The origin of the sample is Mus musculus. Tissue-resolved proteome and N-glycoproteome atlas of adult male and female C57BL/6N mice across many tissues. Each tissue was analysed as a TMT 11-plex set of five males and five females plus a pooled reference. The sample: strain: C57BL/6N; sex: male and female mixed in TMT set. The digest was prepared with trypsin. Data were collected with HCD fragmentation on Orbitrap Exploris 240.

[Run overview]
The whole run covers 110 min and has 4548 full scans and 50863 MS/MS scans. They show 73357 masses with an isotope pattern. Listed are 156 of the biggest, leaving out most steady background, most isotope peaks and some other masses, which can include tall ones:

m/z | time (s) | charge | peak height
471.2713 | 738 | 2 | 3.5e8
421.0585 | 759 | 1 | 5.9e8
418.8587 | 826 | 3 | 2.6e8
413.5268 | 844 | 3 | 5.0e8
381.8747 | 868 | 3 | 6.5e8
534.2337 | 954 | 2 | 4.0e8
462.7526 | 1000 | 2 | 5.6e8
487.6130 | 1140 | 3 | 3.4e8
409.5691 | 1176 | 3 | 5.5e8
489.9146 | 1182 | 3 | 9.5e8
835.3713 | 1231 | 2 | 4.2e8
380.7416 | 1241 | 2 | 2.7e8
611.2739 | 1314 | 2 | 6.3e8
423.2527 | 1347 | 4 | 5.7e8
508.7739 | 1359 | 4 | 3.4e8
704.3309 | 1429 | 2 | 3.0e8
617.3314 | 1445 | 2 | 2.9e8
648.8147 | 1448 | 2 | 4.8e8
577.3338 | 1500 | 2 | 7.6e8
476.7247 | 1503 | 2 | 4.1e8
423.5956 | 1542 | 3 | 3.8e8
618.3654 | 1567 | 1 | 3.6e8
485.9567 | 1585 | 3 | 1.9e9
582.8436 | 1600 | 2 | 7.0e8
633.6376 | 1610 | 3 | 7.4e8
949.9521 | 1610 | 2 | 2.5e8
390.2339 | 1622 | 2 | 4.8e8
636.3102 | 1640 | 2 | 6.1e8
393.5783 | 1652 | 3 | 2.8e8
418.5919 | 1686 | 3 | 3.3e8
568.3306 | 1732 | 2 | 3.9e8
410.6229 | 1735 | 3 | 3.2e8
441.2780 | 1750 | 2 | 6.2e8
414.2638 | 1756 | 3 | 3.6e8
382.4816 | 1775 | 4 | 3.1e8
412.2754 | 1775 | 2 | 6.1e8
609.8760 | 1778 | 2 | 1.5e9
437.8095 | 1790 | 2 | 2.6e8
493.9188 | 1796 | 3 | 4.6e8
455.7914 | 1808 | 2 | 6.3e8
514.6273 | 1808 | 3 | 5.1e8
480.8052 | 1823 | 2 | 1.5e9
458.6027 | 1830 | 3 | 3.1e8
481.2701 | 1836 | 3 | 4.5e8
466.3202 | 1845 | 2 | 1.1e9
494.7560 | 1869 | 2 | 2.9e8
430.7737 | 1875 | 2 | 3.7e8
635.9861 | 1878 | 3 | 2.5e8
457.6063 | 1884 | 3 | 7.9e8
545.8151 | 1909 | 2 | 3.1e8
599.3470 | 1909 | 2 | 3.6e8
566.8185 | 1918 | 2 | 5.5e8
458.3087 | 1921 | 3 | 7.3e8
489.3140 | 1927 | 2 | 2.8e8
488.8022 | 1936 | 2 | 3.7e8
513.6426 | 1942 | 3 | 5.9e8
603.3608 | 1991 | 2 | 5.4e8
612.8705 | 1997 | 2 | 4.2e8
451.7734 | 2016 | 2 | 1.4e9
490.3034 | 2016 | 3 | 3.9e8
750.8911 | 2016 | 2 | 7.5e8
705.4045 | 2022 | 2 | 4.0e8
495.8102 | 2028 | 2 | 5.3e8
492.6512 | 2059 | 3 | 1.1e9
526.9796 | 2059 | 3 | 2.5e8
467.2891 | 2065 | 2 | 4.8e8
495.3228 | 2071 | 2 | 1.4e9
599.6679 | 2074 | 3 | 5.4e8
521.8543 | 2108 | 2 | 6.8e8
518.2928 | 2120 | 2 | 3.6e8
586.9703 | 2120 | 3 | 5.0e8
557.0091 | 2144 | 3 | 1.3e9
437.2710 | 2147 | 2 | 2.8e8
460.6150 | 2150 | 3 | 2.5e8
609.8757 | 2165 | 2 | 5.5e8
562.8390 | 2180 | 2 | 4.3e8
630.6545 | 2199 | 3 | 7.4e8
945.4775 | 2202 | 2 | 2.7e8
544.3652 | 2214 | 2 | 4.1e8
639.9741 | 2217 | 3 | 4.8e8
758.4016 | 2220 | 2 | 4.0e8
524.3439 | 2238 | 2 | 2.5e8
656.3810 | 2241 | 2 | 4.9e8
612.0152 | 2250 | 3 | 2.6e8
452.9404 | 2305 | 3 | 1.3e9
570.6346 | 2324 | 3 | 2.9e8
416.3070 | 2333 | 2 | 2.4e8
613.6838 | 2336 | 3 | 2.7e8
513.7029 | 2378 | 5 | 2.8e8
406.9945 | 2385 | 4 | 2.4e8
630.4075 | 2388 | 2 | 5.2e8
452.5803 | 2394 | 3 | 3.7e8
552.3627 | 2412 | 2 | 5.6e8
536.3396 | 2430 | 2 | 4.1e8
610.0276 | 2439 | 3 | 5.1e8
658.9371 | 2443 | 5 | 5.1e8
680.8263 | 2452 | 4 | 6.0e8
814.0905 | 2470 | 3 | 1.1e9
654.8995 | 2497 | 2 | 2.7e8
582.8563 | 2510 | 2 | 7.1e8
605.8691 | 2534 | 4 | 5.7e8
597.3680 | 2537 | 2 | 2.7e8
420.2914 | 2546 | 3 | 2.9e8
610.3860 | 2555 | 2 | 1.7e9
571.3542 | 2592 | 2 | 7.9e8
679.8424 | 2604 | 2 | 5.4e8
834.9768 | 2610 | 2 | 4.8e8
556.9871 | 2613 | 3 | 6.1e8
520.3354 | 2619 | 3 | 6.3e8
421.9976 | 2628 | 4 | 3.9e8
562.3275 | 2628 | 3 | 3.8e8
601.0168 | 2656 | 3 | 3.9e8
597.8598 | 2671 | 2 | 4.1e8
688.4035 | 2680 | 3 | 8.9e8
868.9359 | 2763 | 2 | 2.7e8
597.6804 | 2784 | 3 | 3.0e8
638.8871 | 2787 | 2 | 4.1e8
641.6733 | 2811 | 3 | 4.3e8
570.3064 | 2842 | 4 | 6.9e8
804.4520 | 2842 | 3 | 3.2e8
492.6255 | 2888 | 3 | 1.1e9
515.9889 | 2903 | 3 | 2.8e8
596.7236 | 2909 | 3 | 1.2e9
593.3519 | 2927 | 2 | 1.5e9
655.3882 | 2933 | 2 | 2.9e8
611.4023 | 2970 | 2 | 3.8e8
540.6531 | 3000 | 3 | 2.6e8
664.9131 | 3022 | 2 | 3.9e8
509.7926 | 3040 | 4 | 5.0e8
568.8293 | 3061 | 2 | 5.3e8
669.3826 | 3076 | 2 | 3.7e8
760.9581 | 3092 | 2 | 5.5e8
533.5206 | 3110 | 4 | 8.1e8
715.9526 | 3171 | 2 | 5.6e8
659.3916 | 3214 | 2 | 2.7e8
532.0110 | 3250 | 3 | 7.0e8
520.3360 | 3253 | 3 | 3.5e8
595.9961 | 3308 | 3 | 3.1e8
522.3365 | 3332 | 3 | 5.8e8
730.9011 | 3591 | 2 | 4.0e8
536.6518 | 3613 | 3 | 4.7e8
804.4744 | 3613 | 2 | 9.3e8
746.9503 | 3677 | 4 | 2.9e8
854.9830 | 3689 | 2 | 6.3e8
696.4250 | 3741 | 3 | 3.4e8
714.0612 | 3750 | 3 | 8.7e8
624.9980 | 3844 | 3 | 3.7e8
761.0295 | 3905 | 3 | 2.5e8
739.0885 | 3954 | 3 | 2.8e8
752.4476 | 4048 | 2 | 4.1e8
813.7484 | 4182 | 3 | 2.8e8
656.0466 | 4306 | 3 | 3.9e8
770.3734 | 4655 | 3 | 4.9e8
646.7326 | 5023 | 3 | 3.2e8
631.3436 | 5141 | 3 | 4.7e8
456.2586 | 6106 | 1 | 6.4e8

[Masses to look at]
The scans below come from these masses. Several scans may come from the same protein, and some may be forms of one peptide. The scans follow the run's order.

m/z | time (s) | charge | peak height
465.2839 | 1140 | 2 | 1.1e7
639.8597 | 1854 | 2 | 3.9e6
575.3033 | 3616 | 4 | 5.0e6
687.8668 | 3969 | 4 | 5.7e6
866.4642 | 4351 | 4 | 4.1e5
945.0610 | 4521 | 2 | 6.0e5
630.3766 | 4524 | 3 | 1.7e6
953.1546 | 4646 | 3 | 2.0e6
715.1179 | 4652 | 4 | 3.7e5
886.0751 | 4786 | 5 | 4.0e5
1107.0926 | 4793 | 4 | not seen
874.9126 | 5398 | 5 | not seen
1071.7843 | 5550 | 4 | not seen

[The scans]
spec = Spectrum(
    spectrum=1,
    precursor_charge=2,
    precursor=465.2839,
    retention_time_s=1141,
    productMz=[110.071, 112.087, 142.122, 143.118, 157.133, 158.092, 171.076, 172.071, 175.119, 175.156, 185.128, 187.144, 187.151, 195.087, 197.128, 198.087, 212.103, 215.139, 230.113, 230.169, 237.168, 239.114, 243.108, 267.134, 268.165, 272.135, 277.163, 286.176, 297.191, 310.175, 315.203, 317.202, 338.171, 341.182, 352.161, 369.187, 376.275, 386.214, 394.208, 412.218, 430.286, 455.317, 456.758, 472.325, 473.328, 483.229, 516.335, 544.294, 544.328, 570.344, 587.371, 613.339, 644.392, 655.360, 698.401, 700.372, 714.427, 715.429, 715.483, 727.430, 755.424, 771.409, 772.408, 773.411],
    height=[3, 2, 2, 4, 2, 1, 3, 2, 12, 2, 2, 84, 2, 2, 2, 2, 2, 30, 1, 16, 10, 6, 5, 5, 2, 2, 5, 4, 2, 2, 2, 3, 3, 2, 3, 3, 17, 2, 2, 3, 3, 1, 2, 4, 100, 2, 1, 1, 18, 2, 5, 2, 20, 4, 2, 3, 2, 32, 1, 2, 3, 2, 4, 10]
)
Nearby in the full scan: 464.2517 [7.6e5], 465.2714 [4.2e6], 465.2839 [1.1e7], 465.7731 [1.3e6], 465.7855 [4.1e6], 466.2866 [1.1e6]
Peaks accounted for: 473.328 y2; 187.144 a2; 715.429 y5; 215.139 b2; 644.392 y4; 376.275 y1; 230.169 tag ion; 243.108 int. AGN; 587.371 y3; 286.176 b3; 185.128 int. LA; 172.071 int. GN; 212.103 int. NP; 268.165 b3-H2O; 157.133 int. LA-CO; 570.344 y3-NH3; 197.128 b2-H2O; 698.401 y5-NH3; 455.317 y2-H2O
Ranking:
#1 TLAGNPK[TMT6plex] (0.98)
Protein: SH3 domain-binding glutamic acid-rich-like protein 3 (Sh3bgrl3, Q91VW3)

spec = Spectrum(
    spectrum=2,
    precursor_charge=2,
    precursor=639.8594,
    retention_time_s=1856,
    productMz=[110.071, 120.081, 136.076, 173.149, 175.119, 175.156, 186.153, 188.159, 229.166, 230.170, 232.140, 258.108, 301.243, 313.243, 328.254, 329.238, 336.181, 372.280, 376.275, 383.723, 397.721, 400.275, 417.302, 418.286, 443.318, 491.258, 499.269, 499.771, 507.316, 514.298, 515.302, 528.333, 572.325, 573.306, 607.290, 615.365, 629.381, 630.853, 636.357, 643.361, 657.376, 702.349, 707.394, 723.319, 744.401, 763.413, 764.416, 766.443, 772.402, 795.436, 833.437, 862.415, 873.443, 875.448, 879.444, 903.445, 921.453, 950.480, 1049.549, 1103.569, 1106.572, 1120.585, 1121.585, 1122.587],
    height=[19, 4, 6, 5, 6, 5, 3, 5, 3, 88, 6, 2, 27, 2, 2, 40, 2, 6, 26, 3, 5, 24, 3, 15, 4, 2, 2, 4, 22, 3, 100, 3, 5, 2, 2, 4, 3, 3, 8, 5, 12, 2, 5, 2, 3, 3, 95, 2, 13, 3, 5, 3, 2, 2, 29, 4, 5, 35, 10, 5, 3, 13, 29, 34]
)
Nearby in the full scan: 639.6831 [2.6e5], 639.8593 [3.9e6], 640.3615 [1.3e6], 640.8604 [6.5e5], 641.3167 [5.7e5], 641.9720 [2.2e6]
Peaks accounted for: 515.302 b3; 764.416 y5; 230.170 tag ion; 329.238 b1; 950.480 y7; 879.444 y6; 301.243 a1; 376.275 y1; 400.275 b2; 507.316 y2; 772.402 b6; 636.357 y3; 372.280 a2; 707.394 y4; 572.325 b4; 643.361 b5; 903.445 b7; 615.365 a5; 862.415 y6-NH3; 630.853 p-H2O^2; 258.108 int. GAE; 875.448 a7
Ranking:
#1 [TMT6plex]-VAN[Deamidated]GAEMK[TMT6plex] (0.99)
Protein: Retroviral-like aspartic protease 1 (Asprv1, Q09PK2)

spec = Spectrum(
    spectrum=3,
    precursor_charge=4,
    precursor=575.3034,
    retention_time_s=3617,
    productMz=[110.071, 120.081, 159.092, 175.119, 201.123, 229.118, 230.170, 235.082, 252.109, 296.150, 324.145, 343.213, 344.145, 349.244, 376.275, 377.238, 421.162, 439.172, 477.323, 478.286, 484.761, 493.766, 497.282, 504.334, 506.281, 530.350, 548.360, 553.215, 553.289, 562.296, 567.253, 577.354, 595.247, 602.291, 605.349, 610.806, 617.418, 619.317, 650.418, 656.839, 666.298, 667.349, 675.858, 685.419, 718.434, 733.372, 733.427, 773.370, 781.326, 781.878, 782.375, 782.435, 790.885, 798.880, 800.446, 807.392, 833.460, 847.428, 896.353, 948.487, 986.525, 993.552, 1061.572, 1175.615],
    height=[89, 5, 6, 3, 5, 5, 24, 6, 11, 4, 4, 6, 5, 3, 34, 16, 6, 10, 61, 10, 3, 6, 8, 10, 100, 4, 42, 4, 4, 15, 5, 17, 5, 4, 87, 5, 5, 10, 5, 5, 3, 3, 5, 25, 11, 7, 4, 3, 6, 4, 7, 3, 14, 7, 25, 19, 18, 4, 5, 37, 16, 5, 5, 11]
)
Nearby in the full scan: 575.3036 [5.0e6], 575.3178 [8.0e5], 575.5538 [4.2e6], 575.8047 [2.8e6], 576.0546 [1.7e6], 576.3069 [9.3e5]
Peaks accounted for: 506.281 b2; 110.071 immonium H; 605.349 b3; 477.323 y2; 548.360 y3; 948.487 b6; 376.275 y1; 685.419 y4; 800.446 y5; 230.170 tag ion; 807.392 b11^2; 833.460 b5; 577.354 a3; 986.525 y6; 377.238 b1; 562.296 y7^2; 790.885 y11^2; 718.434 b4; 252.109 int. NH; 1175.615 b8; 478.286 a2; 439.172 int. HWD; 619.317 y8^2; 798.880 b11-NH3^2; 782.375 y11-NH3^2; 733.372 y10^2; 159.092 immonium W; 493.766 y6^2; 343.213 y4^2; 1061.572 b7; 120.081 immonium F; 610.806 y8-NH3^2; 201.123 int. EV-CO; 656.839 b9^2; 344.145 int. IDD; 229.118 int. EV; 675.858 y9^2; 324.145 int. HW; 781.878 y11-H2O^2; 530.350 y3-H2O; 296.150 int. HW-CO; 553.289 y7-H2O^2; 847.428 y12^2; 553.215 int. NHWD; 782.435 y5-H2O; 349.244 a1; 484.761 y6-H2O^2; 667.349 y9-NH3^2
Ranking:
#1 [TMT6plex]-FEVIDDLNHWDHATK[TMT6plex] (0.99)
Protein: Retroviral-like aspartic protease 1 (Asprv1, Q09PK2)

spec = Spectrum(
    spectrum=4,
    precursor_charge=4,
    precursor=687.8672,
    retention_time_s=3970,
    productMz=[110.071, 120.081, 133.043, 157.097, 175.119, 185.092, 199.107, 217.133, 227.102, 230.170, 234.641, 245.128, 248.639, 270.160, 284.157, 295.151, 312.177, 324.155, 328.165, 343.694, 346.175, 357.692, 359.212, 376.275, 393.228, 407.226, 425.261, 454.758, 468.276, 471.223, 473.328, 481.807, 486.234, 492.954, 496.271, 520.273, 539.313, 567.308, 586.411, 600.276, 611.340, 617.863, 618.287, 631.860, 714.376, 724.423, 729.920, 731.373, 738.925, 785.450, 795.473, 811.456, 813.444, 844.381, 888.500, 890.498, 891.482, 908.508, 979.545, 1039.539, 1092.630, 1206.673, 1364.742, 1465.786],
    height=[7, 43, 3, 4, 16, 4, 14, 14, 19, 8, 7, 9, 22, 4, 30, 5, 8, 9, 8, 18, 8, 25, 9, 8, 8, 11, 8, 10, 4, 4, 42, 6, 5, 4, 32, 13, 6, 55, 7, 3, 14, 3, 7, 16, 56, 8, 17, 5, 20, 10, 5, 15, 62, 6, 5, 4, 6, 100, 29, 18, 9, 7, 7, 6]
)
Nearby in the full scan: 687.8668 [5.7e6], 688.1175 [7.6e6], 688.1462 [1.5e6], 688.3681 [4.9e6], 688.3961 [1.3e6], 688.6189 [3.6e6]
Peaks accounted for: 908.508 y7; 813.444 b5; 714.376 b4; 567.308 b3; 120.081 immonium F; 496.271 b2; 284.157 b3^2; 979.545 y8; 357.692 b4^2; 248.639 b2^2; 227.102 int. PE; 1039.539 b7; 175.119 y1; 811.456 y6; 199.107 int. PE-CO; 217.133 int. PF-CO; 611.340 y4; 520.273 b7^2; 407.226 b5^2; 454.758 y7^2; 785.450 a5; 245.128 int. PF; 324.155 int. PEP; 359.212 b1; 1092.630 y9; 328.165 int. PFT-H2O; 312.177 y2; 425.261 y3; 346.175 int. PFT; 724.423 y5; 230.170 tag ion; 618.287 int. PFTGTN; 1206.673 y10; 1364.742 y12; 110.071 immonium H; 891.482 y7-NH3; 539.313 a3; 1465.786 y13; 295.151 y2-NH3; 890.498 y7-H2O; 185.092 int. PS; 468.276 a2; 471.223 int. PEPF; 157.097 int. PS-CO
Ranking:
#1 [TMT6plex]-EHAFVPEPFTGTNLAPSLWLHR (0.99)
Protein: Retroviral-like aspartic protease 1 (Asprv1, Q09PK2)

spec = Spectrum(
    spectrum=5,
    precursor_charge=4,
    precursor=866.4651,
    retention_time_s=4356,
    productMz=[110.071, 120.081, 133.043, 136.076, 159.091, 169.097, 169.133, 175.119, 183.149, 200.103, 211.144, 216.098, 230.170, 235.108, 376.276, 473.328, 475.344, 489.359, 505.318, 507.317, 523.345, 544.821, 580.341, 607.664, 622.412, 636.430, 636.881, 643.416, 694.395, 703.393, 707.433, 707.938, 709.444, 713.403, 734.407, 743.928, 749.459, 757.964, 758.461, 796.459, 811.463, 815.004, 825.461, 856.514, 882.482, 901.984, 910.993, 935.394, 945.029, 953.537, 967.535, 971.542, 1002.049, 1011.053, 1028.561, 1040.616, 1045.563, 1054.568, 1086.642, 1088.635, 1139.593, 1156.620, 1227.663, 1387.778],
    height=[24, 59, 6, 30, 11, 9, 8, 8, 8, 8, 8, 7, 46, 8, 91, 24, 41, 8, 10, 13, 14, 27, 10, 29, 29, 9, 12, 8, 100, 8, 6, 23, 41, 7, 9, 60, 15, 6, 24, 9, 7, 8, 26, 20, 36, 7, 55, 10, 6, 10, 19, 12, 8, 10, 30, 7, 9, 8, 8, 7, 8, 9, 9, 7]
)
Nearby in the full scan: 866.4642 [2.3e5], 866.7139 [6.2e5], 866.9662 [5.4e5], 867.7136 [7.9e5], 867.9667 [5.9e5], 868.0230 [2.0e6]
Peaks accounted for: 694.395 b9^2; 376.276 y1; 743.928 b10^2; 120.081 immonium F; 910.993 b13^2; 230.170 tag ion; 475.344 y2; 709.444 y4; 882.482 b12^2; 136.076 immonium Y; 1028.561 y7; 622.412 y3; 544.821 b6^2; 825.461 b11^2; 856.514 y5; 967.535 b14^2; 636.881 b8^2; 971.542 y6; 953.537 y6-H2O; 580.341 b7^2; 1011.053 b15^2; 1227.663 y9; 1156.620 y8; 1045.563 b16-H2O^2; 235.108 int. FS; 200.103 int. QA; 1002.049 b15-H2O^2; 1054.568 b16^2; 1139.593 y8-NH3; 1387.778 b9; 216.098 int. SQ; 901.984 b13-H2O^2; 1088.635 b6
Ranking:
#1 [TMT6plex]-ESLK[TMT6plex]GDALDVYNGLSSQAQGDFSFVK[TMT6plex] (0.99)
Protein: Retroviral-like aspartic protease 1 (Asprv1, Q09PK2)

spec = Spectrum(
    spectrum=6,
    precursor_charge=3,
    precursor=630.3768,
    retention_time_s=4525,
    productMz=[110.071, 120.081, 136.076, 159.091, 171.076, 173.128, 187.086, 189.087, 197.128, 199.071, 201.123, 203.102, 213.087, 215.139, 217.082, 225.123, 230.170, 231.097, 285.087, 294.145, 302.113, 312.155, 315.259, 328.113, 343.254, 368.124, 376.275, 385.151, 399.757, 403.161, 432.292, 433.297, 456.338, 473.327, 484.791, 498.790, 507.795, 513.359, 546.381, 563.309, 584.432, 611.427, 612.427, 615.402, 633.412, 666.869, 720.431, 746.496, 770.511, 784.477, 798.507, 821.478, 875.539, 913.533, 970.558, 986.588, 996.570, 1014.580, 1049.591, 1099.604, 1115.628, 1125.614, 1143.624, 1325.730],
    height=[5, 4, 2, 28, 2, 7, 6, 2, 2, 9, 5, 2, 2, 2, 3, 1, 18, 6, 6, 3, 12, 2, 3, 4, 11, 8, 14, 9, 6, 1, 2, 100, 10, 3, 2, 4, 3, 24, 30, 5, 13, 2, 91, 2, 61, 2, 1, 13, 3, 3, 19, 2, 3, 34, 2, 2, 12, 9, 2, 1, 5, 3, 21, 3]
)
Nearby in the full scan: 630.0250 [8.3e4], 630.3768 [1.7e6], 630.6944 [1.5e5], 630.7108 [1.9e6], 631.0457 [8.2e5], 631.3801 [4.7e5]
Peaks accounted for: 433.297 y2; 612.427 b4; 633.412 y4; 913.533 b6; 546.381 y3; 159.091 immonium W; 513.359 b3; 1143.624 b8; 798.507 b5; 230.170 tag ion; 376.275 y1; 746.496 y5; 584.432 a4; 996.570 b7-H2O; 302.113 int. WD; 343.254 b1; 456.338 b2; 1014.580 b7; 199.071 int. DT-H2O; 385.151 int. WDT-H2O; 173.128 int. IS-CO; 231.097 int. TE; 201.123 int. IS; 1115.628 a8; 315.259 a1; 770.511 a5; 1125.614 b8-H2O; 1325.730 b10-H2O; 875.539 y6; 217.082 int. DT; 203.102 int. TE-CO; 213.087 int. TE-H2O; 615.402 y4-H2O; 986.588 a7; 189.087 int. DT-CO; 403.161 int. WDT
Ranking:
#1 [TMT6plex]-ILGVWDTEISLGK[TMT6plex] (0.99)
Protein: Retroviral-like aspartic protease 1 (Asprv1, Q09PK2)

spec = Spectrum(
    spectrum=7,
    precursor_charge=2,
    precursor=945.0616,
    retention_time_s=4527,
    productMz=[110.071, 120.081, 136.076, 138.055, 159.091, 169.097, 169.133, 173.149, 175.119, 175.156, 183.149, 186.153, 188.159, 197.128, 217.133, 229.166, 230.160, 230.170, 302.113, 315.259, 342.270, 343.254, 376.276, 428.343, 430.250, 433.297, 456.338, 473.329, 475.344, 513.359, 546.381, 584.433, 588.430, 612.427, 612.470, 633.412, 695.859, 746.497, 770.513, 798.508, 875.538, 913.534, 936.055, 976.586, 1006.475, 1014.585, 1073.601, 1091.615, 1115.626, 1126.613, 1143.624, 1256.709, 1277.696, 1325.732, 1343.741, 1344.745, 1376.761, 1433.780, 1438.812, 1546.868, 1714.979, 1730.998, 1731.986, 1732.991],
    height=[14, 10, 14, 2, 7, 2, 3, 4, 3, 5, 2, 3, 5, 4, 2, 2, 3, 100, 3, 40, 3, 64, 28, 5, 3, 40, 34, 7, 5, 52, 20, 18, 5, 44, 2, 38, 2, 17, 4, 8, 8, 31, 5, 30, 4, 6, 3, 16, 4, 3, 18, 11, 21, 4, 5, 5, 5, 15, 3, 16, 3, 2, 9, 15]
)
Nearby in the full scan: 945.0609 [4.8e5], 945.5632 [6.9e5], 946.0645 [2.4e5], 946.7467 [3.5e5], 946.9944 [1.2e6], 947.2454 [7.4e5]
Same neutral mass as scan 6, in a different charge state and at about the same time. The peaks in common include scan 6's b7, b8, y1, y2, y3, y4, y5 and y6.
Peaks accounted for: 230.170 tag ion; 343.254 b1; 513.359 b3; 612.427 b4; 433.297 y2; 315.259 a1; 633.412 y4; 456.338 b2; 913.534 b6; 976.586 y7; 376.276 y1; 1277.696 y9; 546.381 y3; 1143.624 b8; 584.433 a4; 746.497 y5; 1546.868 y12; 1091.615 y8; 1433.780 y11; 1256.709 b9; 798.508 b5; 875.538 y6; 159.091 immonium W; 1014.585 b7; 936.055 p-H2O^2; 428.343 a2; 1344.745 b10 M+1; 1376.761 y10; 1343.741 b10; 1115.626 a8; 770.513 a5; 1325.732 b10-H2O; 1438.812 b11-H2O; 302.113 int. WD; 1073.601 y8-H2O
Ranking:
#1 [TMT6plex]-ILGVWDTEISLGK[TMT6plex] (0.99)
Protein: Retroviral-like aspartic protease 1 (Asprv1, Q09PK2)

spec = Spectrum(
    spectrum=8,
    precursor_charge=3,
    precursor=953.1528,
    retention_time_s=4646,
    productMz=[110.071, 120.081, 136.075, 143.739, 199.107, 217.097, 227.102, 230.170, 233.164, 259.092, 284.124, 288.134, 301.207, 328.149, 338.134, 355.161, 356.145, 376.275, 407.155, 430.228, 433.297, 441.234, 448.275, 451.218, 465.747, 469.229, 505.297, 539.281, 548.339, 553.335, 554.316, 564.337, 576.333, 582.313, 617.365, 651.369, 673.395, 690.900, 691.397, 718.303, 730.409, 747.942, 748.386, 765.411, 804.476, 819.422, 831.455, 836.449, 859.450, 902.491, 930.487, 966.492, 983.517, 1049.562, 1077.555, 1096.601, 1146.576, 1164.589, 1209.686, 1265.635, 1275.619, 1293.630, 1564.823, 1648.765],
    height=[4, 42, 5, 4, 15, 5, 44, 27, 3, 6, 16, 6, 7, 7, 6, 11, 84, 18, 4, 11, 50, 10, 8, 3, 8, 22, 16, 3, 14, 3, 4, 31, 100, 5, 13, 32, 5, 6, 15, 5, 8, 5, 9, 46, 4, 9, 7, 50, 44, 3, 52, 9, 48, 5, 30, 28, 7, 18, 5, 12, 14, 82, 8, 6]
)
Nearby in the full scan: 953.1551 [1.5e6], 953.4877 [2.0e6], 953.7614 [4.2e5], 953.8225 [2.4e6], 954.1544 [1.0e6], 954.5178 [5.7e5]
Peaks accounted for: 576.333 b4; 356.145 int. EPE; 1293.630 b11; 930.487 b8; 433.297 y2; 836.449 y6; 983.517 y7; 765.411 y5; 227.102 int. EP; 859.450 b7; 120.081 immonium F; 651.369 y4; 564.337 y3; 1077.555 b9; 1096.601 y8; 230.170 tag ion; 469.229 int. PEEI; 376.275 y1; 1164.589 b10; 284.124 int. PGE; 505.297 b3; 199.107 int. EP-CO; 1275.619 b11-H2O; 548.339 a4; 1265.635 a11; 355.161 int. APGE; 819.422 y6-NH3; 748.386 y5-NH3; 966.492 y7-NH3; 1564.823 y12; 730.409 b6; 448.275 b2; 831.455 a7; 1146.576 b10-H2O; 301.207 b1; 259.092 int. EE; 1648.765 b14; 338.134 int. EPE-H2O; 582.313 int. PEEIL; 1209.686 y9; 1049.562 a9; 902.491 a8
Ranking:
#1 [TMT6plex]-AFGAPGEAFSEPEEILFANSMGK[TMT6plex] (0.99)
Protein: Retroviral-like aspartic protease 1 (Asprv1, Q09PK2)

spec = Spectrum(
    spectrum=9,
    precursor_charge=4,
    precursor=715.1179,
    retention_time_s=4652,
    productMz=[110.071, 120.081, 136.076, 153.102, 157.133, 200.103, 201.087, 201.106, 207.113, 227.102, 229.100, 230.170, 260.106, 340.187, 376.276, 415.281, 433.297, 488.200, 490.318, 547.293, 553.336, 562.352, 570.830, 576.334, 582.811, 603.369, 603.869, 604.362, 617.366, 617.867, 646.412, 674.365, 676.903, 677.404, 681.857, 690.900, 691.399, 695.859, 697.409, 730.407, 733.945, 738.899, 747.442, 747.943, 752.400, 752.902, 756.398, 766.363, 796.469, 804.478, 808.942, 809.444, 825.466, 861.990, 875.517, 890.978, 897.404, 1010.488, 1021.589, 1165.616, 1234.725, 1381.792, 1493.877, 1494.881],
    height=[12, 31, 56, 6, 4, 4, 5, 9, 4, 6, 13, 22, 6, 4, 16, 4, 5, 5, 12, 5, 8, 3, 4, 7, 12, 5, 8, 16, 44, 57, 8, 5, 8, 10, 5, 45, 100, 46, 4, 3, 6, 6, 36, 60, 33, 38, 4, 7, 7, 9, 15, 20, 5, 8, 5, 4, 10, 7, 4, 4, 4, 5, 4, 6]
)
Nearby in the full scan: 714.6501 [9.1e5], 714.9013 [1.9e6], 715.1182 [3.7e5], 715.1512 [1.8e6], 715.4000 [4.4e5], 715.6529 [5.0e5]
Same neutral mass as scan 8, at another charge and at about the same time. Recurring here: scan 8's b4, b6, y1 and y2.
Peaks accounted for: 120.081 immonium F; 230.170 tag ion; 376.276 y1; 576.334 b4; 433.297 y2; 730.407 b6
Ranking:
#1 [TMT6plex]-AFGAPGEAFSEPEEILFANSMGK[TMT6plex] (0.60)
#2 something unlisted (0.40)
Protein: Retroviral-like aspartic protease 1 (Asprv1, Q09PK2), if the peptide is right
Likely co-fragmented peptide: [TMT6plex]-K[TMT6plex]IEFEQFLPMMQAISNNK[TMT6plex] [z=4] - 490.318 y2; 604.362 y3; 691.399 y4; 804.478 y5; 875.517 y6; 1493.877 b8

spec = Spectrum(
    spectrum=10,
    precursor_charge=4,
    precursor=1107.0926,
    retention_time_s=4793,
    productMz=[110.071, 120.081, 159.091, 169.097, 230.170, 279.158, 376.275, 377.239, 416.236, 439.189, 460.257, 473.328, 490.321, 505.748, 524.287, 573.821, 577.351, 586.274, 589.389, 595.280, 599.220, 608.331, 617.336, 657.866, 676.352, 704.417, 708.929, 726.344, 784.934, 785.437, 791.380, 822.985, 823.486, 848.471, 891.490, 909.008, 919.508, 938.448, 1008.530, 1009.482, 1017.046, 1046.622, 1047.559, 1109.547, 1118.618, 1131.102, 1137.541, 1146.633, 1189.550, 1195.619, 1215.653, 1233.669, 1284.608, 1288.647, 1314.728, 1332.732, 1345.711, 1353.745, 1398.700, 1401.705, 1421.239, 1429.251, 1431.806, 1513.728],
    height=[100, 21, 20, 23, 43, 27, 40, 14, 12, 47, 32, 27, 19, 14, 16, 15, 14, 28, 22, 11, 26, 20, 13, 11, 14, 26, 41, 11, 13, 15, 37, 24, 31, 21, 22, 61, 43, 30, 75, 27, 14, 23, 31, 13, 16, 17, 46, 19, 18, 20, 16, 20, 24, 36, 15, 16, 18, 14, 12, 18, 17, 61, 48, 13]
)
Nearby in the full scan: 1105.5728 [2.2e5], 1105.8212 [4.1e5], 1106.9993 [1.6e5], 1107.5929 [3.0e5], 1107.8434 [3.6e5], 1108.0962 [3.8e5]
Peaks accounted for: 110.071 immonium H; 1008.530 y16-NH3^2; 909.008 y14^2; 1429.251 y23^2; 1431.806 b12; 919.508 b7; 230.170 tag ion; 708.929 y10^2; 376.275 y1; 823.486 y12^2 M+1; 1047.559 b8; 704.417 b4; 822.985 y12^2; 169.097 int. PA; 1046.622 y7; 589.389 b3; 848.471 b6; 120.081 immonium F; 159.091 immonium W; 1233.669 b10; 1195.619 y19^2; 490.321 b2; 1146.633 b9; 1131.102 y18^2; 1215.653 b10-H2O; 1332.732 b11; 785.437 b13^2 M+1; 1314.728 b11-H2O; 377.239 b1; 1017.046 y16^2; 784.934 b13^2; 726.344 int. PALWEE
Ranking:
#1 [TMT6plex]-FLVDSGAQVSVVHPALWEEVTDGDLDTLRPFNNVVK[TMT6plex] (0.99)
Protein: Retroviral-like aspartic protease 1 (Asprv1, Q09PK2)

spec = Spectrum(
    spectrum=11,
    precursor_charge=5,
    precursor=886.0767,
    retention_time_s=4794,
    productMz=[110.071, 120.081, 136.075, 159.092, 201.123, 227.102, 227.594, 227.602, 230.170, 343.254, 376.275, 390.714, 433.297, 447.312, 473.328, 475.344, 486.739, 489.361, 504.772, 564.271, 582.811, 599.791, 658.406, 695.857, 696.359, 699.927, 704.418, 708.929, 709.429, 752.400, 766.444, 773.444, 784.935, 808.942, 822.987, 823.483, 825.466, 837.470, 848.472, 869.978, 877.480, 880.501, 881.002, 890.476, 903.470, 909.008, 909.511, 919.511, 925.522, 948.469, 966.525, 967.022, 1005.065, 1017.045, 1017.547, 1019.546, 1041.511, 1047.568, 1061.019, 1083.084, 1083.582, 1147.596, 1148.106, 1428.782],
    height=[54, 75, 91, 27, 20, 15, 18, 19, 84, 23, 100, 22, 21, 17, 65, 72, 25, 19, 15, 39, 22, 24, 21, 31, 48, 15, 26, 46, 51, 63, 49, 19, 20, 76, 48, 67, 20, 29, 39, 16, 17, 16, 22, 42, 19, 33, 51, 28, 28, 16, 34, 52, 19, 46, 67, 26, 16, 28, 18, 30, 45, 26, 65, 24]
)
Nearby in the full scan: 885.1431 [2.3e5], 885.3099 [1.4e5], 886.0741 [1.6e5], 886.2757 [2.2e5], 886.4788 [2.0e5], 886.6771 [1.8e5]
Peaks accounted for: 376.275 y1; 230.170 tag ion; 120.081 immonium F; 475.344 y2; 823.483 y12^2 M+1; 1017.547 y16^2 M+1; 1148.106 b19^2 M+1; 110.071 immonium H; 967.022 y15^2 M+1; 909.511 y14^2 M+1; 709.429 y10^2 M+1; 766.444 y11^2; 822.987 y12^2; 1017.045 y16^2; 708.929 y10^2; 1083.582 b18^2 M+1; 848.472 b6; 966.525 y15^2; 909.008 y14^2; 1083.084 b18^2; 919.511 b7; 925.522 b16^2; 1047.568 b8; 159.092 immonium W; 1147.596 b19^2; 704.418 b4; 881.002 y13^2 M+1; 658.406 y9^2; 784.935 b13^2; 773.444 b5-H2O; 880.501 y13^2; 699.927 y10-H2O^2
Ranking:
#1 [TMT6plex]-FLVDSGAQVSVVHPALWEEVTDGDLDTLRPFNNVVK[TMT6plex] picked at isotope +1 (0.98)
Protein: Retroviral-like aspartic protease 1 (Asprv1, Q09PK2)

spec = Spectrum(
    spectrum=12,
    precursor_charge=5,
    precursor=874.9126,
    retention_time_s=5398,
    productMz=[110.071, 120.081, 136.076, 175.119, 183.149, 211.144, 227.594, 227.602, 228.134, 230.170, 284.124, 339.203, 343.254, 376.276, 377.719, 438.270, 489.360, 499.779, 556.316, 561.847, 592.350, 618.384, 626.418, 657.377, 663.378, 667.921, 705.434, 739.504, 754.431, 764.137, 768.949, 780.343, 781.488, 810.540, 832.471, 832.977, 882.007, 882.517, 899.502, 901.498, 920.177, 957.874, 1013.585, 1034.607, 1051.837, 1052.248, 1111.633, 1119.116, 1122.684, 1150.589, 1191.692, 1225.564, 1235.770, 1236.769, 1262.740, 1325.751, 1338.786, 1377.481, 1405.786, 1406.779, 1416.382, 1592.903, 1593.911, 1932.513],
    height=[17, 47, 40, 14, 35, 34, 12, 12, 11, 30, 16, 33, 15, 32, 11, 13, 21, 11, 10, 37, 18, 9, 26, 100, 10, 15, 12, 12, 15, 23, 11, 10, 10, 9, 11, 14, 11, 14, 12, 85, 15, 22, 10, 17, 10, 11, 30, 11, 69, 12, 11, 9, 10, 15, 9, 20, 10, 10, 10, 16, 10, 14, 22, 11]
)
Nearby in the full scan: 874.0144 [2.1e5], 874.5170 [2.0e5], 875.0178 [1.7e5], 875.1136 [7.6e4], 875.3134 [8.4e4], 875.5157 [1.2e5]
Peaks accounted for: 657.377 b4; 901.498 b6; 1122.684 y8; 120.081 immonium F; 136.076 immonium Y; 561.847 y8^2; 183.149 int. PL-CO; 211.144 int. PL; 339.203 int. PLQ; 376.276 y1; 230.170 tag ion; 1111.633 b8; 626.418 y3; 489.360 y2; 110.071 immonium H; 284.124 int. PGE; 754.431 b5; 343.254 b1; 667.921 y10^2; 438.270 int. PLQV; 739.504 y4; 228.134 int. QV; 781.488 y12^2; 1235.770 y9; 810.540 y5; 618.384 y9^2
Ranking:
#1 [TMT6plex]-LAQDPFPLYPGELLEK[TMT6plex]DITPLQVVLPNTALHLK[TMT6plex] (0.90)
Protein: Major vault protein (Mvp, Q9EQK5)

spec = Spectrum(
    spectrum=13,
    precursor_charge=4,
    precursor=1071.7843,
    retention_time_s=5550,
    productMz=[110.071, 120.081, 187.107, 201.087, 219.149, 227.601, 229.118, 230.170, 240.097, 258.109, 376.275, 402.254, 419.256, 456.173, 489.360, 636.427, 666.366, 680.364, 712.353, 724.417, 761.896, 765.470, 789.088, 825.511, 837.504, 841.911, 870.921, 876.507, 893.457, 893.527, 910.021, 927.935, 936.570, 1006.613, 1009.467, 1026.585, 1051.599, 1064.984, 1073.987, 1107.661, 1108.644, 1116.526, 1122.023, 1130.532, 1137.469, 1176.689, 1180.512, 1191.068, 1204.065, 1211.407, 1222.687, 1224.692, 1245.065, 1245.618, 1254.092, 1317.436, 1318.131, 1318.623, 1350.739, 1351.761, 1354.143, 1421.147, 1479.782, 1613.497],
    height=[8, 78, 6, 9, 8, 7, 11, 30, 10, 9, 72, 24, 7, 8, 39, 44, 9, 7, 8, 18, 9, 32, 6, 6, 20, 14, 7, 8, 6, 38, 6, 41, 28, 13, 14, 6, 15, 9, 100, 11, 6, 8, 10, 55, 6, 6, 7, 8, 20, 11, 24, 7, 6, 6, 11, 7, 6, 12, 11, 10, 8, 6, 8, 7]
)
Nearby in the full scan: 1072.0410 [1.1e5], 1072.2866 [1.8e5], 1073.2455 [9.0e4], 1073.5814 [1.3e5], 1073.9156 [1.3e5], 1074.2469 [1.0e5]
Peaks accounted for: 1073.987 b17^2; 120.081 immonium F; 376.275 y1; 1130.532 b18^2; 636.427 y3; 927.935 b15^2; 489.360 y2; 893.527 y5; 765.470 y4; 230.170 tag ion; 936.570 b7; 402.254 b2; 1204.065 b19^2; 837.504 b6; 724.417 b5; 1051.599 b8; 1009.467 b16^2; 841.911 b13^2; 1006.613 y6; 1318.623 b21^2 M+1; 1107.661 y7; 229.118 int. VE; 1350.739 y9; 1122.023 b18-NH3^2; 240.097 int. EQ-H2O; 1064.984 b17-H2O^2; 258.109 int. EQ; 201.087 int. EA; 761.896 b12^2; 876.507 y5-NH3; 110.071 immonium H; 1479.782 y10; 680.364 b11^2; 1318.131 b21^2
Ranking:
#1 [TMT6plex]-ATPPQIVN[Deamidated]GNHYC[Carbamidomethyl]GDYELFVEAVEQDTLQEFLK[TMT6plex] (0.98)
Protein: SH3 domain-binding glutamic acid-rich-like protein 3 (Sh3bgrl3, Q91VW3)

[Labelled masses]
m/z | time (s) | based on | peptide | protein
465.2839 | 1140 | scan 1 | TLAGNPK[TMT6plex] | Sh3bgrl3
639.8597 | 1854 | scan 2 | [TMT6plex]-VAN[Deamidated]GAEMK[TMT6plex] | Asprv1
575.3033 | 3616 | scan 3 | [TMT6plex]-FEVIDDLNHWDHATK[TMT6plex] | Asprv1
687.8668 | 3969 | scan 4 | [TMT6plex]-EHAFVPEPFTGTNLAPSLWLHR | Asprv1
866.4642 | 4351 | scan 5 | [TMT6plex]-ESLK[TMT6plex]GDALDVYNGLSSQAQGDFSFVK[TMT6plex] | Asprv1
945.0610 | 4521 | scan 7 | [TMT6plex]-ILGVWDTEISLGK[TMT6plex] | Asprv1
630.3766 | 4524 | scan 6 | [TMT6plex]-ILGVWDTEISLGK[TMT6plex] | Asprv1
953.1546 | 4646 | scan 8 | [TMT6plex]-AFGAPGEAFSEPEEILFANSMGK[TMT6plex] | Asprv1
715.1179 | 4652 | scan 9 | [TMT6plex]-AFGAPGEAFSEPEEILFANSMGK[TMT6plex] (uncertain) | Asprv1, if the peptide is right
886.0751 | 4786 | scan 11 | [TMT6plex]-FLVDSGAQVSVVHPALWEEVTDGDLDTLRPFNNVVK[TMT6plex] picked at isotope +1 | Asprv1
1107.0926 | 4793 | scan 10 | [TMT6plex]-FLVDSGAQVSVVHPALWEEVTDGDLDTLRPFNNVVK[TMT6plex] | Asprv1
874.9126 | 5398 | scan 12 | [TMT6plex]-LAQDPFPLYPGELLEK[TMT6plex]DITPLQVVLPNTALHLK[TMT6plex] | Mvp
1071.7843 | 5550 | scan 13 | [TMT6plex]-ATPPQIVN[Deamidated]GNHYC[Carbamidomethyl]GDYELFVEAVEQDTLQEFLK[TMT6plex] | Sh3bgrl3

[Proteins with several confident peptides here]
- Scans 1 and 13: 2 peptides of SH3 domain-binding glutamic acid-rich-like protein 3 (Sh3bgrl3, Q91VW3). These scans cover residues 52-91 of its 93 residues.
- Scans 2, 3, 4, 5, 6, 7, 8, 10 and 11: 7 peptides of Retroviral-like aspartic protease 1 (Asprv1, Q09PK2). These scans cover residues 97-133, 139-164, 170-192 and 207-263 of its 339 residues. Scan 9 may belong here too.